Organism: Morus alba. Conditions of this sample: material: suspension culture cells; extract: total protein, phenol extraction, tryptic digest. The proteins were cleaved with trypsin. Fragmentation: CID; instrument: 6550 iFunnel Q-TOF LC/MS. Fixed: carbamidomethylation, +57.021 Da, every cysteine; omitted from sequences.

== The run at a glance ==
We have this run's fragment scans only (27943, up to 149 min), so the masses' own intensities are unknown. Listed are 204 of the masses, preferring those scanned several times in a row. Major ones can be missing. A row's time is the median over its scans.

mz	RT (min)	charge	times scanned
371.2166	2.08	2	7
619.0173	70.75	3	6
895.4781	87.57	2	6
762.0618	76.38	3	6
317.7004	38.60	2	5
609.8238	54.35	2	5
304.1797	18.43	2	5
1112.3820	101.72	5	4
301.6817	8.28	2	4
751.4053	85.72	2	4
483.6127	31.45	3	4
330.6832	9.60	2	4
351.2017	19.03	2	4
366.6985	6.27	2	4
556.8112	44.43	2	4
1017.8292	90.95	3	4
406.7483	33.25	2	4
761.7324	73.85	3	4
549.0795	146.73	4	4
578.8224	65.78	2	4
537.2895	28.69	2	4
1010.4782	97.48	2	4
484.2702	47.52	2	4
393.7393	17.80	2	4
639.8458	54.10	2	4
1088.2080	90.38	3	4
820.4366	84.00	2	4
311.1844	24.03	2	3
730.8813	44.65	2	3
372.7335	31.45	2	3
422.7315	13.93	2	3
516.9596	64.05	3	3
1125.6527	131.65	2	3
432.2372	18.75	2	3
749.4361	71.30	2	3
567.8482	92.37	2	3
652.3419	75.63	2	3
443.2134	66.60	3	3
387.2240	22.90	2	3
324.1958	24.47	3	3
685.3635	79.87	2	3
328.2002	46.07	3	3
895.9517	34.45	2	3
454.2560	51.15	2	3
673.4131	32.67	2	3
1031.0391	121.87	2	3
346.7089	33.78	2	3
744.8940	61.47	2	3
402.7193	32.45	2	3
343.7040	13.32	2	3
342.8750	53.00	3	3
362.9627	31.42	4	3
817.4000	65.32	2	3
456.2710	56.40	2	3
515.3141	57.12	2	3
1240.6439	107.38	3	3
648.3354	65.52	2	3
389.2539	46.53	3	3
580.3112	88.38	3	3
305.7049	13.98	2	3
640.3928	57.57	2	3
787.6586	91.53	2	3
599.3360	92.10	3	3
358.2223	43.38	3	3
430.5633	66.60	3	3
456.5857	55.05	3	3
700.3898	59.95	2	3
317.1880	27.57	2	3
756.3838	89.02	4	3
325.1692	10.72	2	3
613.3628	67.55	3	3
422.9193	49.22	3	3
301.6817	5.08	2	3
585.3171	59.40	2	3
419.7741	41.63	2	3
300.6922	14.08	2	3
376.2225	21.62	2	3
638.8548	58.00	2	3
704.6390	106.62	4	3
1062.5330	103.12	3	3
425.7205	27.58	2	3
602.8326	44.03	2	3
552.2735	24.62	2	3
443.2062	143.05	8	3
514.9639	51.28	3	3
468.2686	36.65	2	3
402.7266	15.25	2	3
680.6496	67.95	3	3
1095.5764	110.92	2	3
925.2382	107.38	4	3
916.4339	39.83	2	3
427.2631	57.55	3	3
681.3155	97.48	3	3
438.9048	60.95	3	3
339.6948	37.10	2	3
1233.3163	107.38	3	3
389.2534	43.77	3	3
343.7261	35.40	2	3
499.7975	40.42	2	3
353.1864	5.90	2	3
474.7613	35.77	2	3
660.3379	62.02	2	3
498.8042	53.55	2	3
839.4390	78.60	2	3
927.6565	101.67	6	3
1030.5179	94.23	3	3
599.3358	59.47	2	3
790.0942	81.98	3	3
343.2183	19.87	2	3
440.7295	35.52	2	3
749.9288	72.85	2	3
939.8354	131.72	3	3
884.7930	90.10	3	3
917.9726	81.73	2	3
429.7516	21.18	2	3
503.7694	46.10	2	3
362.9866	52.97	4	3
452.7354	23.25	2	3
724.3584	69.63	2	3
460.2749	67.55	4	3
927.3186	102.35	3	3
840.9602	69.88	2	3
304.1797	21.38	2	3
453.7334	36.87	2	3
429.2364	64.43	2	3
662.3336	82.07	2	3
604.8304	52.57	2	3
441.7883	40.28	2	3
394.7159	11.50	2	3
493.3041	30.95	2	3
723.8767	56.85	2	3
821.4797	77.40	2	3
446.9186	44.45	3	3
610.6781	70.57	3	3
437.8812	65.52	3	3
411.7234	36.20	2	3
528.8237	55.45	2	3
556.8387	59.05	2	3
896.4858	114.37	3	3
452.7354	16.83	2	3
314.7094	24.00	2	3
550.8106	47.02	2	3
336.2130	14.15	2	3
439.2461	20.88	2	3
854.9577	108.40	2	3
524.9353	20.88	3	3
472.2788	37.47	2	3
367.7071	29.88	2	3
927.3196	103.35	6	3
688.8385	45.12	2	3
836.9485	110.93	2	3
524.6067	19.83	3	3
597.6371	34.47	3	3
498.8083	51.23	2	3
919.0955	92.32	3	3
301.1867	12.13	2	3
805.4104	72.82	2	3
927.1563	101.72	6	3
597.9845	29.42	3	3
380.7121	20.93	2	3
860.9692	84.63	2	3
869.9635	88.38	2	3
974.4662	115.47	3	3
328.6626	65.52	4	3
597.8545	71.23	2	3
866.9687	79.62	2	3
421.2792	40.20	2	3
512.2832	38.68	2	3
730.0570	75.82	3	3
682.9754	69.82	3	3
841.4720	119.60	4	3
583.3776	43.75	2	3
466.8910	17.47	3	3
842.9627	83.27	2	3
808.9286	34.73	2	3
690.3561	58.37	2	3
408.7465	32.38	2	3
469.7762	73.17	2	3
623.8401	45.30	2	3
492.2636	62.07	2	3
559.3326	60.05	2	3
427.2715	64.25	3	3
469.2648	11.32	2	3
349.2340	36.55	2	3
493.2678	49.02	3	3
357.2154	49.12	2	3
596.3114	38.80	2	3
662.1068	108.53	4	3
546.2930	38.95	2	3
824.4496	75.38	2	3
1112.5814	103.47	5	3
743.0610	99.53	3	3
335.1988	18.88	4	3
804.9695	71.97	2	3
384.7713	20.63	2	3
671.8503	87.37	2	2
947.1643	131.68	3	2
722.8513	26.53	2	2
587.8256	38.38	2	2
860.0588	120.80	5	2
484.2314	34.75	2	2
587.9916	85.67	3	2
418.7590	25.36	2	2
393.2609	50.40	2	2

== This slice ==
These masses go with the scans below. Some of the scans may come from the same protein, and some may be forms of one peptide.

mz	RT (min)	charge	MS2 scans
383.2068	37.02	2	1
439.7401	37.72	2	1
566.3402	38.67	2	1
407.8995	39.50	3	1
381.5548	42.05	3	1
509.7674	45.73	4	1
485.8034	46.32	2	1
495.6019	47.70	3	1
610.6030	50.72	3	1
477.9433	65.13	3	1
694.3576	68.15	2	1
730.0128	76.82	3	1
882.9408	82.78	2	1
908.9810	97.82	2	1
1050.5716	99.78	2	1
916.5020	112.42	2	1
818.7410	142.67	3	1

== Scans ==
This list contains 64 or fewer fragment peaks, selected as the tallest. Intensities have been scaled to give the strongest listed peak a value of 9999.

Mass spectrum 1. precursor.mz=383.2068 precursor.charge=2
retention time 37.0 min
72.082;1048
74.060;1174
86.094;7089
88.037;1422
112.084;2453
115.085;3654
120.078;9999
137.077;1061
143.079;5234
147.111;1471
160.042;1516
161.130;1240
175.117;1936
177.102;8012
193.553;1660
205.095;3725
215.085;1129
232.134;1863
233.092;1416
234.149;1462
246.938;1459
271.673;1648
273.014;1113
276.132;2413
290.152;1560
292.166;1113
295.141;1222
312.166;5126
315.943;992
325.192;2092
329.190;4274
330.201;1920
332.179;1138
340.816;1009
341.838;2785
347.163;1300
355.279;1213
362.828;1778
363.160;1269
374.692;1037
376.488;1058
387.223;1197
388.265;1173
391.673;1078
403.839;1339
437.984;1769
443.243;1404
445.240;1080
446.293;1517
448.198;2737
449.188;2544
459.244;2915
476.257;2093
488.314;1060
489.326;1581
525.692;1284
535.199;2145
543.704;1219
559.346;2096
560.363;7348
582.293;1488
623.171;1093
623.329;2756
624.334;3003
Peak annotations: 120.078 F immonium | 143.079 b2 | 312.166 y5²⁺ | 329.190 y3 | 115.085 a2 | 623.329 y5 | 476.257 y4 | 175.117 y1 | 232.134 y2 | 290.152 b3 | 374.692 precursor-NH3²⁺
Putative peptide: AAFFPGR
Confidence in the match: 0.75

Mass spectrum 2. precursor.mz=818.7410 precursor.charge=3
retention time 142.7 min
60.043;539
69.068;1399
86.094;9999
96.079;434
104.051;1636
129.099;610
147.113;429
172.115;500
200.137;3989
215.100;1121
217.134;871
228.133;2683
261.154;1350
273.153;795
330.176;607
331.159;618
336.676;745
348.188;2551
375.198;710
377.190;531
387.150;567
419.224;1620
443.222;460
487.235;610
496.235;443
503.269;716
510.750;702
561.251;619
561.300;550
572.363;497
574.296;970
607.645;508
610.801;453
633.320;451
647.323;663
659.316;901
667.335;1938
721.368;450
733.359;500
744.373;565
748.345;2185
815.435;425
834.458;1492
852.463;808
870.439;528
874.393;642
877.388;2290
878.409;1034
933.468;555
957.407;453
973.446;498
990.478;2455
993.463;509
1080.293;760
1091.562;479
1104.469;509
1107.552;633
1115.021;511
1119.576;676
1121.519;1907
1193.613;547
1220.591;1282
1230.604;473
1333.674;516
Peak annotations: 86.094 L/I immonium | 200.137 a2 | 228.133 b2 | 348.188 y3 | 990.478 y9 | 877.388 y8 | 748.345 y7 | 1121.519 y10 | 104.051 M immonium | 419.224 y4 | 834.458 b7 | 261.154 y2 | 1220.591 b11 | 215.100 int DV | 574.296 b5 | 503.269 b4 | 375.198 b3 | 561.251 y10²⁺ | 331.159 y3-NH3 | 487.235 y9-NH3²⁺ | 330.176 y3-H2O | 387.150 int DAAE | 60.043 S immonium | 1333.674 b12 | 1104.469 y10-NH3 | 973.446 y9-NH3 | 1091.562 b10 | 633.320 y6 | 721.368 b6 | 147.113 y1
Putative peptide: NIFQAFIDAAEIMLEDDVASNK
Confidence in the match: 0.90

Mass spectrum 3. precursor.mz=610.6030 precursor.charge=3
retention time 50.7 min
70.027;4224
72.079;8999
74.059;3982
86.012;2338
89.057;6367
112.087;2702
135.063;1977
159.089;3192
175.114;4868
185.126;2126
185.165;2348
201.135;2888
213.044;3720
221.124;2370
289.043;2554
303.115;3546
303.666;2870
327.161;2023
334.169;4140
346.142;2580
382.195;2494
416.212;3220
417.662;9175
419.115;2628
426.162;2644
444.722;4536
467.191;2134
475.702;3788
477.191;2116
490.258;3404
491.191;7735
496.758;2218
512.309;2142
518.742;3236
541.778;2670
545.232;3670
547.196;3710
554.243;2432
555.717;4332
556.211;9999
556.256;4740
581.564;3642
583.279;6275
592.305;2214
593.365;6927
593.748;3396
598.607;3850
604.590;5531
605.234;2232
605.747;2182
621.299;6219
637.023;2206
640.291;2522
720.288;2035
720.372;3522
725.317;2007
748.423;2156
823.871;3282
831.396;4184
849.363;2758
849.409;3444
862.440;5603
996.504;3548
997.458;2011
Peak annotations: 417.662 b7²⁺ | 72.079 V immonium | 491.191 b8²⁺ | 621.299 y5 | 604.590 precursor-H2O³⁺ | 555.717 b9²⁺ | 831.396 y7-H2O | 547.196 b9-NH3²⁺ | 720.372 y6 | 849.409 y7 | 416.212 y7-H2O²⁺ | 849.363 y14-NH3²⁺ | 112.087 R-NH3 immonium
Putative peptide: N(+0.98)NHSHNEFEVSDMLR
Confidence in the match: 0.30
Other candidates: NN(+0.98)HSHNEFEVSDMLR [0.20]; NNHSHN(+0.98)EFEVSDMLR [0.10]
Localization is not certain.

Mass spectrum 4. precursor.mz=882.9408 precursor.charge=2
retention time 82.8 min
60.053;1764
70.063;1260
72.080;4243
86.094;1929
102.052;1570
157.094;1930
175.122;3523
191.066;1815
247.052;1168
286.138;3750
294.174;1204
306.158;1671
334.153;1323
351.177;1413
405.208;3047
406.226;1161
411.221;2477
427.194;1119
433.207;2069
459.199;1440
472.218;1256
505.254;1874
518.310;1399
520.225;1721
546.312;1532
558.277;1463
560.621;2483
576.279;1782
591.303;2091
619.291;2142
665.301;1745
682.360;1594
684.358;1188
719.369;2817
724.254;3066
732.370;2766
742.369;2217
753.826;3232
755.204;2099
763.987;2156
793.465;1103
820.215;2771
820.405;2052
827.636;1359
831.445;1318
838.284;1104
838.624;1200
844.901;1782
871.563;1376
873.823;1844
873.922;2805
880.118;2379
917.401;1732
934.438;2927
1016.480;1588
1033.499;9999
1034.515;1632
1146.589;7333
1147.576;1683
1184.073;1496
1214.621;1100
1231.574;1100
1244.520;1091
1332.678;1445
Peak annotations: 1033.499 y9 | 1146.589 y10 | 72.080 V immonium | 286.138 b3 | 175.122 y1 | 934.438 y8 | 873.922 precursor-H2O²⁺ | 732.370 b6 | 619.291 b5 | 433.207 b4 | 820.405 y7 | 86.094 L/I immonium | 505.254 y4 | 576.279 int EFWI | 917.401 y8-NH3 | 306.158 y2 | 1016.480 y9-NH3 | 1332.678 y11 | 334.153 int FW | 831.445 b7
Putative peptide: GVEFWIVNTDVQAMR
Confidence in the match: 0.99

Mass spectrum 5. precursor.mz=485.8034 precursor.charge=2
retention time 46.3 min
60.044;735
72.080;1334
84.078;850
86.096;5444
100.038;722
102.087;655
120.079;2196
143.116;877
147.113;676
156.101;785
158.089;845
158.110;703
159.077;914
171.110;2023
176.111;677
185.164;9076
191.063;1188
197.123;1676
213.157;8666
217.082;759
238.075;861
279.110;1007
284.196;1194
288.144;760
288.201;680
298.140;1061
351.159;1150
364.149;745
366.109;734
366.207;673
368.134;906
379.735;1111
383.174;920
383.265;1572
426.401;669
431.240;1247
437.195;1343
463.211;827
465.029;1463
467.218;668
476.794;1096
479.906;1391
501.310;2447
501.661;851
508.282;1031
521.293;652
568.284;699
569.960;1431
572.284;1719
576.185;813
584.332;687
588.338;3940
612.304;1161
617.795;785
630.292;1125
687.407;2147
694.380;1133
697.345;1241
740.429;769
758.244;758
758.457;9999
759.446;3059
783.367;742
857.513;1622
Peak annotations: 758.457 y7 | 185.164 a2 | 213.157 b2 | 86.096 L/I immonium | 588.338 y5 | 501.310 y4 | 687.407 y6 | 171.110 int VA | 857.513 y8 | 383.265 b4 | 72.080 V immonium | 284.196 b3 | 379.735 y7²⁺ | 476.794 precursor-H2O²⁺ | 143.116 int VA-CO | 158.089 y1-NH3 | 740.429 y7-H2O | 60.044 S immonium | 584.332 b6 | 288.201 y2
Putative peptide: LVAVSNVIR
Confidence in the match: 0.90

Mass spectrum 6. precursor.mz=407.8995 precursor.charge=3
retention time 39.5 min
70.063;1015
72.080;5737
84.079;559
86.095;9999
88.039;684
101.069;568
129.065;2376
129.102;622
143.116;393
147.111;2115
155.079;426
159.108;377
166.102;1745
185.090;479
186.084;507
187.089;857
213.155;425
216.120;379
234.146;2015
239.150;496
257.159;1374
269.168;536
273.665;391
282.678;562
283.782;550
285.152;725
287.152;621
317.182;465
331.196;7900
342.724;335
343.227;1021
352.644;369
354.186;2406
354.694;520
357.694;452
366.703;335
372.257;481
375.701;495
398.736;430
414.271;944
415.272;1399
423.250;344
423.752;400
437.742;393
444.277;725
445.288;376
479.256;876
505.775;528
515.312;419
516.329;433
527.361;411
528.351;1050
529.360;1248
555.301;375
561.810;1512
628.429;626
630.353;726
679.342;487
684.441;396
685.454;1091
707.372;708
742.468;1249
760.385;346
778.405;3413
Peak annotations: 86.095 L/I immonium | 331.196 y3 | 72.080 V immonium | 778.405 b7 | 354.186 b6²⁺ | 147.111 y1 | 234.146 y2 | 166.102 y3²⁺ | 561.810 y10²⁺ | 70.063 P immonium | 479.256 b4 | 630.353 y6 | 444.277 y4 | 707.372 b6 | 88.039 D immonium | 129.102 y1-H2O | 84.079 K-NH3 immonium | 185.090 int PS | 213.155 b2 | 515.312 y5 | 760.385 b7-H2O
Putative peptide: VLHELDALPSK
Confidence in the match: 0.99

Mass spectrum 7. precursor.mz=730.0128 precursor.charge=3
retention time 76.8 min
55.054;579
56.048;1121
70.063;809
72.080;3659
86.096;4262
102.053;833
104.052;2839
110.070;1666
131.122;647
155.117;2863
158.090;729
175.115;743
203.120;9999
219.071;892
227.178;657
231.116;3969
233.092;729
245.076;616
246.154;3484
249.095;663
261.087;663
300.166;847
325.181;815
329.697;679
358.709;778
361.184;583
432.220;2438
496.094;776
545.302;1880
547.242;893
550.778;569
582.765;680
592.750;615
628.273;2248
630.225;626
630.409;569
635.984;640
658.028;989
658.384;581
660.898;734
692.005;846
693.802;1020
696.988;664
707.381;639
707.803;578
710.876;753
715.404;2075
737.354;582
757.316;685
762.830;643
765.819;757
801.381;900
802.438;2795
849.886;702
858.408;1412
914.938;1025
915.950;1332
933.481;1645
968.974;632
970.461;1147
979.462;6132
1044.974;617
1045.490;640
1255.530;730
Peak annotations: 203.120 a2 | 979.462 y18²⁺ | 86.096 L/I immonium | 231.116 b2 | 72.080 V immonium | 246.154 y2 | 104.052 M immonium | 802.438 y8 | 432.220 y4 | 628.273 b11²⁺ | 715.404 y7 | 545.302 y5 | 110.070 H immonium | 933.481 y9 | 858.408 y16²⁺ | 970.461 y18-H2O²⁺ | 914.938 y17²⁺ | 693.802 b12²⁺ | 102.053 E immonium | 765.819 b14²⁺ | 1255.530 b11 | 158.090 y1-NH3 | 233.092 int ME-CO | 849.886 y16-NH3²⁺ | 329.697 y6²⁺ | 696.988 y19³⁺ | 261.087 int ME | 1044.974 y19²⁺ | 245.076 int DE | 592.750 b10²⁺ | 361.184 y3 | 658.384 y6
Putative peptide: VMEIDEHIGCAMSGLIADAR
Confidence in the match: 0.99

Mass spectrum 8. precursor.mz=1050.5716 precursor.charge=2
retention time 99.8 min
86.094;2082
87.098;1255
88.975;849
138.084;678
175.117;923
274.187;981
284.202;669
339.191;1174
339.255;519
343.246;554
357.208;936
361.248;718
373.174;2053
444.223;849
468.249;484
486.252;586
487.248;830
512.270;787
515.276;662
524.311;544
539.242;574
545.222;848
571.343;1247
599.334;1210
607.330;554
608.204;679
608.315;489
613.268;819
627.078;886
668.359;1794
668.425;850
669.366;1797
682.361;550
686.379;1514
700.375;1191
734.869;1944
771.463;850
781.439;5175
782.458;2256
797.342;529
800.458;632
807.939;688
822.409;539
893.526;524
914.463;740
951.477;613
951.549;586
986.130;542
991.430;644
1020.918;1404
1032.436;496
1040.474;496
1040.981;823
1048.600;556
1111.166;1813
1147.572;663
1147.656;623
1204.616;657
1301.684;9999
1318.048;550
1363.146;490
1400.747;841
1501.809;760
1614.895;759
Peak annotations: 1301.684 y12 | 781.439 b8-H2O | 86.094 L/I immonium | 373.174 b4 | 571.343 a6 | 599.334 b6 | 700.375 b7 | 274.187 y2 | 175.117 y1 | 1400.747 y13 | 1501.809 y14 | 1614.895 y15 | 807.939 y15²⁺ | 1204.616 y11 | 1147.656 b12-H2O | 486.252 b5 | 1048.600 b11-H2O | 607.330 y5 | 468.249 b5-H2O
Putative peptide: GISDIITVPGLVNVDFADVR
Confidence in the match: 0.90

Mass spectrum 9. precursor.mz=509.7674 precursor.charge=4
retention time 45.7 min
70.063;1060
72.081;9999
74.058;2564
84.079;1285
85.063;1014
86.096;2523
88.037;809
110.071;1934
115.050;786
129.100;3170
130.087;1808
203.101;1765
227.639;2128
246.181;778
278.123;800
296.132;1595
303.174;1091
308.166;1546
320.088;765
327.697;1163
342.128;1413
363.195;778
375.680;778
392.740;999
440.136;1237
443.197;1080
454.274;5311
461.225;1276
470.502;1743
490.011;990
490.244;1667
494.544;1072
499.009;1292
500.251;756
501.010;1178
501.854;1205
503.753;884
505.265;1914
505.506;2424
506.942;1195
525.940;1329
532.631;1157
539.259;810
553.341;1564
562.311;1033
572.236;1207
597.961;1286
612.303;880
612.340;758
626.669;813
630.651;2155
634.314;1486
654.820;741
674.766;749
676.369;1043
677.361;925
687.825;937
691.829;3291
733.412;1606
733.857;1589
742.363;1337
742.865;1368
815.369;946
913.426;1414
Peak annotations: no assignments
Putative peptide: none found

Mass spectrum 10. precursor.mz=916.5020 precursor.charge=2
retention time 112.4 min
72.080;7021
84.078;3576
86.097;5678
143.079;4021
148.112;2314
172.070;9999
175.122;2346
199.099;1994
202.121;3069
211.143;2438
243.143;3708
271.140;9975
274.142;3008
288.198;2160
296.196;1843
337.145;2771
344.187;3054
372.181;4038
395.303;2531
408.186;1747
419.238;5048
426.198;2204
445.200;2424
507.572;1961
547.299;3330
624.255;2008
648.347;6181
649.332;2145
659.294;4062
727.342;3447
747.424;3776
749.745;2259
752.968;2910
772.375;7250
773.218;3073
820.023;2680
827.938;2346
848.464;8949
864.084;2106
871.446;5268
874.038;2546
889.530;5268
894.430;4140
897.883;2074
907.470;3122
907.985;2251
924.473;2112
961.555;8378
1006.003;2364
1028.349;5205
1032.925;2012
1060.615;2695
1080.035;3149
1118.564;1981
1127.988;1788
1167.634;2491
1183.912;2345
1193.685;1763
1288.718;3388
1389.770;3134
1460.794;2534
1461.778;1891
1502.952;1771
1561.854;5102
Peak annotations: 172.070 b2 | 271.140 b3 | 848.464 y7 | 961.555 y8 | 772.375 b8 | 72.080 V immonium | 648.347 y5 | 86.097 L/I immonium | 871.446 b9 | 1561.854 y14 | 419.238 y3 | 659.294 b7 | 372.181 b4 | 747.424 y6 | 243.143 a3 | 1288.718 y11 | 547.299 y4 | 1389.770 y12 | 1060.615 y9 | 1460.794 y13 | 1167.634 b12-NH3 | 175.122 y1 | 907.985 precursor-NH3²⁺ | 426.198 b5-NH3 | 288.198 y2
Putative peptide: NGVTATDLVLTVTQMLR
Confidence in the match: 0.99

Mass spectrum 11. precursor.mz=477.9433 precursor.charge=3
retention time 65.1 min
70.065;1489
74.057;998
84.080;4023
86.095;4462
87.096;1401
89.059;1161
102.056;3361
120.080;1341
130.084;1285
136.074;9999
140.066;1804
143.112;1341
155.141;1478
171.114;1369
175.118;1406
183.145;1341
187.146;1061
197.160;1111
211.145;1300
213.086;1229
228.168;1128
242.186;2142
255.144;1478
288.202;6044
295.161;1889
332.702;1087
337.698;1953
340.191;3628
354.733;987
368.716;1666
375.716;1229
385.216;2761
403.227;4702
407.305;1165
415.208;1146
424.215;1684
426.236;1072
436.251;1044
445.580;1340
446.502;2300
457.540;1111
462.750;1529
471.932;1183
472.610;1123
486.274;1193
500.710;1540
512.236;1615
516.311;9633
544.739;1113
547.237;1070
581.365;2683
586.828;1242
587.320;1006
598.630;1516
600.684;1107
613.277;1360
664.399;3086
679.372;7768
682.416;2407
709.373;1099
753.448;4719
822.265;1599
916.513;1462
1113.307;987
Peak annotations: 136.074 Y immonium | 516.311 y4 | 679.372 y5 | 288.202 y2 | 753.448 b7 | 403.227 y3 | 86.095 L/I immonium | 84.080 K-NH3 immonium | 340.191 y5²⁺ | 102.056 E immonium | 664.399 b6-H2O | 385.216 y3-H2O | 581.365 b5 | 682.416 b6 | 242.186 b2 | 368.716 b7-NH3²⁺ | 70.065 P immonium | 916.513 b8 | 175.118 y1 | 211.145 int LP | 586.828 y10-H2O²⁺ | 375.716 y6²⁺ | 332.702 b6-H2O²⁺ | 426.236 y7²⁺
Putative peptide: KLPLETAYLDIR
Confidence in the match: 0.99

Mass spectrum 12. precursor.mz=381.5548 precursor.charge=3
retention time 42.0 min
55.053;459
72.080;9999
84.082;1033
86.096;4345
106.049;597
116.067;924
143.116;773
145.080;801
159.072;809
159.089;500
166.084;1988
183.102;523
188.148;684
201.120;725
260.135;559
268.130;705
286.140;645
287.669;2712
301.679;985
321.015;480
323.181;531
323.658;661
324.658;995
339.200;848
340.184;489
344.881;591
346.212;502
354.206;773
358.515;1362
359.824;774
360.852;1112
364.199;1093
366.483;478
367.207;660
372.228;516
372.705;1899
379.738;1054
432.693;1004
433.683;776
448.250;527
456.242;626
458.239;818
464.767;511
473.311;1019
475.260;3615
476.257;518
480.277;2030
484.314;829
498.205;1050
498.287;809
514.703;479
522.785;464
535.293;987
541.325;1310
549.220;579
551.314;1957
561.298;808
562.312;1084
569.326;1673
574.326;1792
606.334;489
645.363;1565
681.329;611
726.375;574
Peak annotations: 72.080 V immonium | 86.096 L/I immonium | 475.260 y3 | 287.669 y4²⁺ | 480.277 b5-H2O | 551.314 b6-H2O | 574.326 y4 | 569.326 b6 | 645.363 y5 | 458.239 y3-NH3 | 498.287 b5 | 268.130 b3-H2O | 286.140 b3 | 323.181 y5²⁺ | 476.257 b9-NH3²⁺ | 346.212 y2
Putative peptide: EGVVLAVEK(+43.01)R
Confidence in the match: 0.40

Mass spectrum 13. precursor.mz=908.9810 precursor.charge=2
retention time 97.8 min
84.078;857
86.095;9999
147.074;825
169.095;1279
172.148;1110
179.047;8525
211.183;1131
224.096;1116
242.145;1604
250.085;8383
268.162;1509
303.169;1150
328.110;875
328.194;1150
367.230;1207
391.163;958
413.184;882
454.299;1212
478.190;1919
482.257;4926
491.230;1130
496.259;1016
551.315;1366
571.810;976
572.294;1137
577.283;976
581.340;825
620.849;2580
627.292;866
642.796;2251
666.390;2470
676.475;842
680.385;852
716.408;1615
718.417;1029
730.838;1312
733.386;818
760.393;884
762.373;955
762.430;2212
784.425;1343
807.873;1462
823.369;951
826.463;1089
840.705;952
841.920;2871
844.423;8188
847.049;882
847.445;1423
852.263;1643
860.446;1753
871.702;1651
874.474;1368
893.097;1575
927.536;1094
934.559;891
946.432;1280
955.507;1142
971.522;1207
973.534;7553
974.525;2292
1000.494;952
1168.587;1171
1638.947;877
Peak annotations: 86.095 L/I immonium | 179.047 y1 | 250.085 y2 | 844.423 y8 | 973.534 b9 | 482.257 int PAVVD | 478.190 y4 | 716.408 b6 | 268.162 int VPA | 874.474 b8 | 551.315 b5-H2O | 169.095 int PA | 454.299 b4 | 367.230 int VPAV | 955.507 b9-H2O | 391.163 int QDF | 1000.494 y10
Putative peptide: VLLQDFTGVPAVVDLAC
Confidence in the match: 0.99

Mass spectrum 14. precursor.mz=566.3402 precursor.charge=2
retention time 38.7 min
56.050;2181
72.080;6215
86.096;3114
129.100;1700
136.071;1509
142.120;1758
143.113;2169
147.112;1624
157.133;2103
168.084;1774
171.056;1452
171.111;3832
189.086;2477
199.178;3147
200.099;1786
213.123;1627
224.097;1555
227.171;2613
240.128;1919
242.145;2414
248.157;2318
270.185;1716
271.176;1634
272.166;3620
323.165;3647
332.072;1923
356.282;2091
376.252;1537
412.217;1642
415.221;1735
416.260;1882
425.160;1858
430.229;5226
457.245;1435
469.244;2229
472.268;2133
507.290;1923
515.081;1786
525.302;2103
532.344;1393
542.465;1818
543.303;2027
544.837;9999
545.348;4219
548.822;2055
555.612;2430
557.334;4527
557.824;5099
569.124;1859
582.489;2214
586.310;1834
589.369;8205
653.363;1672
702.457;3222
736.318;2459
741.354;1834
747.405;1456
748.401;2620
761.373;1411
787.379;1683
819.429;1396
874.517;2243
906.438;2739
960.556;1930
Peak annotations: 589.369 y5 | 430.229 b5 | 557.824 precursor-NH3²⁺ | 557.334 precursor-H2O²⁺ | 171.111 b2 | 702.457 y6 | 86.096 L/I immonium | 248.157 y2 | 874.517 y8 | 525.302 b6-H2O | 543.303 b6 | 240.128 b3-H2O | 129.100 y1-H2O | 412.217 b5-H2O | 147.112 y1 | 532.344 y4
Putative peptide: LGSTAIGLK(+43.01)TK
Confidence in the match: 0.85

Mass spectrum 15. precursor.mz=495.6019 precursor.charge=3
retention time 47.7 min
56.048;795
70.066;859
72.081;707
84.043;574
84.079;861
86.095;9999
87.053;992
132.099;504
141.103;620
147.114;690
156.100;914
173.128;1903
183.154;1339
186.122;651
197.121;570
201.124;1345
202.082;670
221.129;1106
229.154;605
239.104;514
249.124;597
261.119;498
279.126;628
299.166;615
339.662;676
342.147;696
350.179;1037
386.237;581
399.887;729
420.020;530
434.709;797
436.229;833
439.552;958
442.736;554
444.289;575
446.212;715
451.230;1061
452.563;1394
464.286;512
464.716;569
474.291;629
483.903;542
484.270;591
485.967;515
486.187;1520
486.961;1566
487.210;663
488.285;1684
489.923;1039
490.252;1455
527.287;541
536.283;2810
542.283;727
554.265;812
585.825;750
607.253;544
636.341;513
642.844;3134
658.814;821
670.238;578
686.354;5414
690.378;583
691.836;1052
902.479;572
Peak annotations: 86.095 L/I immonium | 686.354 y12²⁺ | 642.844 y11²⁺ | 536.283 y9²⁺ | 173.128 a2 | 201.124 b2 | 451.230 y7²⁺ | 489.923 precursor-NH3³⁺ | 87.053 N immonium | 436.229 y3 | 585.825 y10²⁺ | 72.081 V immonium | 202.082 int SN | 84.043 Q-NH3 immonium | 527.287 y9-H2O²⁺ | 636.341 y5
Putative peptide: ISNVGLQHSLNFR
Confidence in the match: 0.99

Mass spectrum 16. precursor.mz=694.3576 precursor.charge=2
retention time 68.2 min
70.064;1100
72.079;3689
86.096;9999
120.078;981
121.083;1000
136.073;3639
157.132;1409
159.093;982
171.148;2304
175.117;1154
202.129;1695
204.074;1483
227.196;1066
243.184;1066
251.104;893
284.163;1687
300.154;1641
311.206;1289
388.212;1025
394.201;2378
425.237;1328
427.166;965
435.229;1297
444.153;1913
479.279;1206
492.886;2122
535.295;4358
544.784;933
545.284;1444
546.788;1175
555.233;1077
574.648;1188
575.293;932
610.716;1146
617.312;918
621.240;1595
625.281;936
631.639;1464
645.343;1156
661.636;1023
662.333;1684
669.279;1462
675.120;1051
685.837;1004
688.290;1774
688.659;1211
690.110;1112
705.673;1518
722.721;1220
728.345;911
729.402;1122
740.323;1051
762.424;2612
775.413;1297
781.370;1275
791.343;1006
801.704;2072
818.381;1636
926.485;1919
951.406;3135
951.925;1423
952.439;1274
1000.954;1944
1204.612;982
Peak annotations: 86.096 L/I immonium | 535.295 y5 | 72.079 V immonium | 136.073 Y immonium | 762.424 y7 | 300.154 b3 | 157.132 a2 | 175.117 y1 | 740.323 b6 | 685.837 precursor-NH3²⁺ | 120.078 F immonium | 544.784 y9²⁺
Putative peptide: LADYYNIGGVFR
Confidence in the match: 0.90

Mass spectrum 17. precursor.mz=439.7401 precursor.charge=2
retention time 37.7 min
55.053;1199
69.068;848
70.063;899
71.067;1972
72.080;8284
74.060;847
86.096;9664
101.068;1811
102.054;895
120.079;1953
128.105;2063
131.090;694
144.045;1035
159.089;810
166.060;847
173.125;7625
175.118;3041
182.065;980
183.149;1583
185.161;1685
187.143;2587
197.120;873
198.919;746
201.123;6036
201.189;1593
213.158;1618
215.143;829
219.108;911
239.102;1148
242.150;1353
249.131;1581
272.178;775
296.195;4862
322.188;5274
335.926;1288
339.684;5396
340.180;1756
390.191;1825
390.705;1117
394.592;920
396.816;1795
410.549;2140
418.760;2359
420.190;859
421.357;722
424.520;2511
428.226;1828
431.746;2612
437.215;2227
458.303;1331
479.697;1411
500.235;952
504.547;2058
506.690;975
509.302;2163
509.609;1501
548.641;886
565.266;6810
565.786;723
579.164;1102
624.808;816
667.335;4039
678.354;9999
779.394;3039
Peak annotations: 678.354 y5 | 86.096 L/I immonium | 72.080 V immonium | 173.125 a2 | 565.266 y4 | 201.123 b2 | 339.684 y5²⁺ | 322.188 y2 | 296.195 b3-H2O | 175.118 y1 | 779.394 y6 | 437.215 y3 | 120.079 F immonium | 242.150 int IQ | 420.190 y3-NH3 | 74.060 T immonium
Putative peptide: VTIQDFR
Confidence in the match: 0.99

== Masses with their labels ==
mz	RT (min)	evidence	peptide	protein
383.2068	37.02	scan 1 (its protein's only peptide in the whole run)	AAFFPGR (uncertain)	RNA polymerase II subunit 5-mediating-like protein (W9QYL8), if the peptide is right (rests on one peptide)
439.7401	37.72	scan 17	VTIQDFR	DEK-C domain-containing protein (W9SBG9)
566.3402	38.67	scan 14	LGSTAIGLK(+43.01)TK	Proteasome subunit alpha type (W9RD00)
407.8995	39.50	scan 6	VLHELDALPSK	Glutamate decarboxylase (W9REF8)
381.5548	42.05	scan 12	EGVVLAVEK(+43.01)R (only a guess)	Proteasome subunit alpha type (W9RD00), if the peptide is right
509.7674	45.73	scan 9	unknown	-
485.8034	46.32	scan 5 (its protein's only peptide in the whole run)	LVAVSNVIR	Purple acid phosphatase (W9RMS7) (rests on one peptide)
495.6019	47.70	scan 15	ISNVGLQHSLNFR	L-ascorbate oxidase-like protein (W9RQI7)
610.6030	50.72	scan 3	N(+0.98)NHSHNEFEVSDMLR (only a guess)	Glutamate decarboxylase (W9REF8), if the peptide is right
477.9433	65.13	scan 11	KLPLETAYLDIR	Methylthioribose-1-phosphate isomerase (W9QSI1)
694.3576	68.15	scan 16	LADYYNIGGVFR	L-ascorbate oxidase-like protein (W9RQI7)
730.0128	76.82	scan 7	VMEIDEHIGCAMSGLIADAR	Proteasome subunit alpha type (W9RD00)
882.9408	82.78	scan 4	GVEFWIVNTDVQAMR	Cell division protein FtsZ-2-2-like protein (W9RNX7)
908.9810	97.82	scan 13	VLLQDFTGVPAVVDLAC	Aconitate hydratase (W9RLC6)
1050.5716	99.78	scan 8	GISDIITVPGLVNVDFADVR	Cell division protein FtsZ-2-2-like protein (W9RNX7)
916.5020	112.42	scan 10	NGVTATDLVLTVTQMLR	Aconitate hydratase (W9RLC6)
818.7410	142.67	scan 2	NIFQAFIDAAEIMLEDDVASNK	Methylthioribose-1-phosphate isomerase (W9QSI1)

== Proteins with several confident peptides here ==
- Scans 2 and 11: 2 peptides of Methylthioribose-1-phosphate isomerase (L484_027414, W9QSI1, Morus notabilis). These scans cover residues 26-37 and 126-147 of its 371 residues.
- Scans 4 and 8: 2 peptides of Cell division protein FtsZ-2-2-like protein (L484_015396, W9RNX7, Morus notabilis). These scans cover residues 149-163 and 310-329 of its 480 residues.
- Scans 7 and 14: 2 peptides of Proteasome subunit alpha type (L484_024735, W9RD00, Morus notabilis). These scans cover residues 43-53 and 77-96 of its 247 residues. Scan 12 may belong here too.
- Scans 10 and 13: 2 peptides of Aconitate hydratase (L484_001993, W9RLC6, Morus notabilis). These scans cover residues 149-165 and 319-335 of its 938 residues.
- Scans 15 and 16: 2 peptides of L-ascorbate oxidase-like protein (L484_011664, W9RQI7, Morus notabilis). These scans cover residues 214-226 and 381-392 of its 541 residues.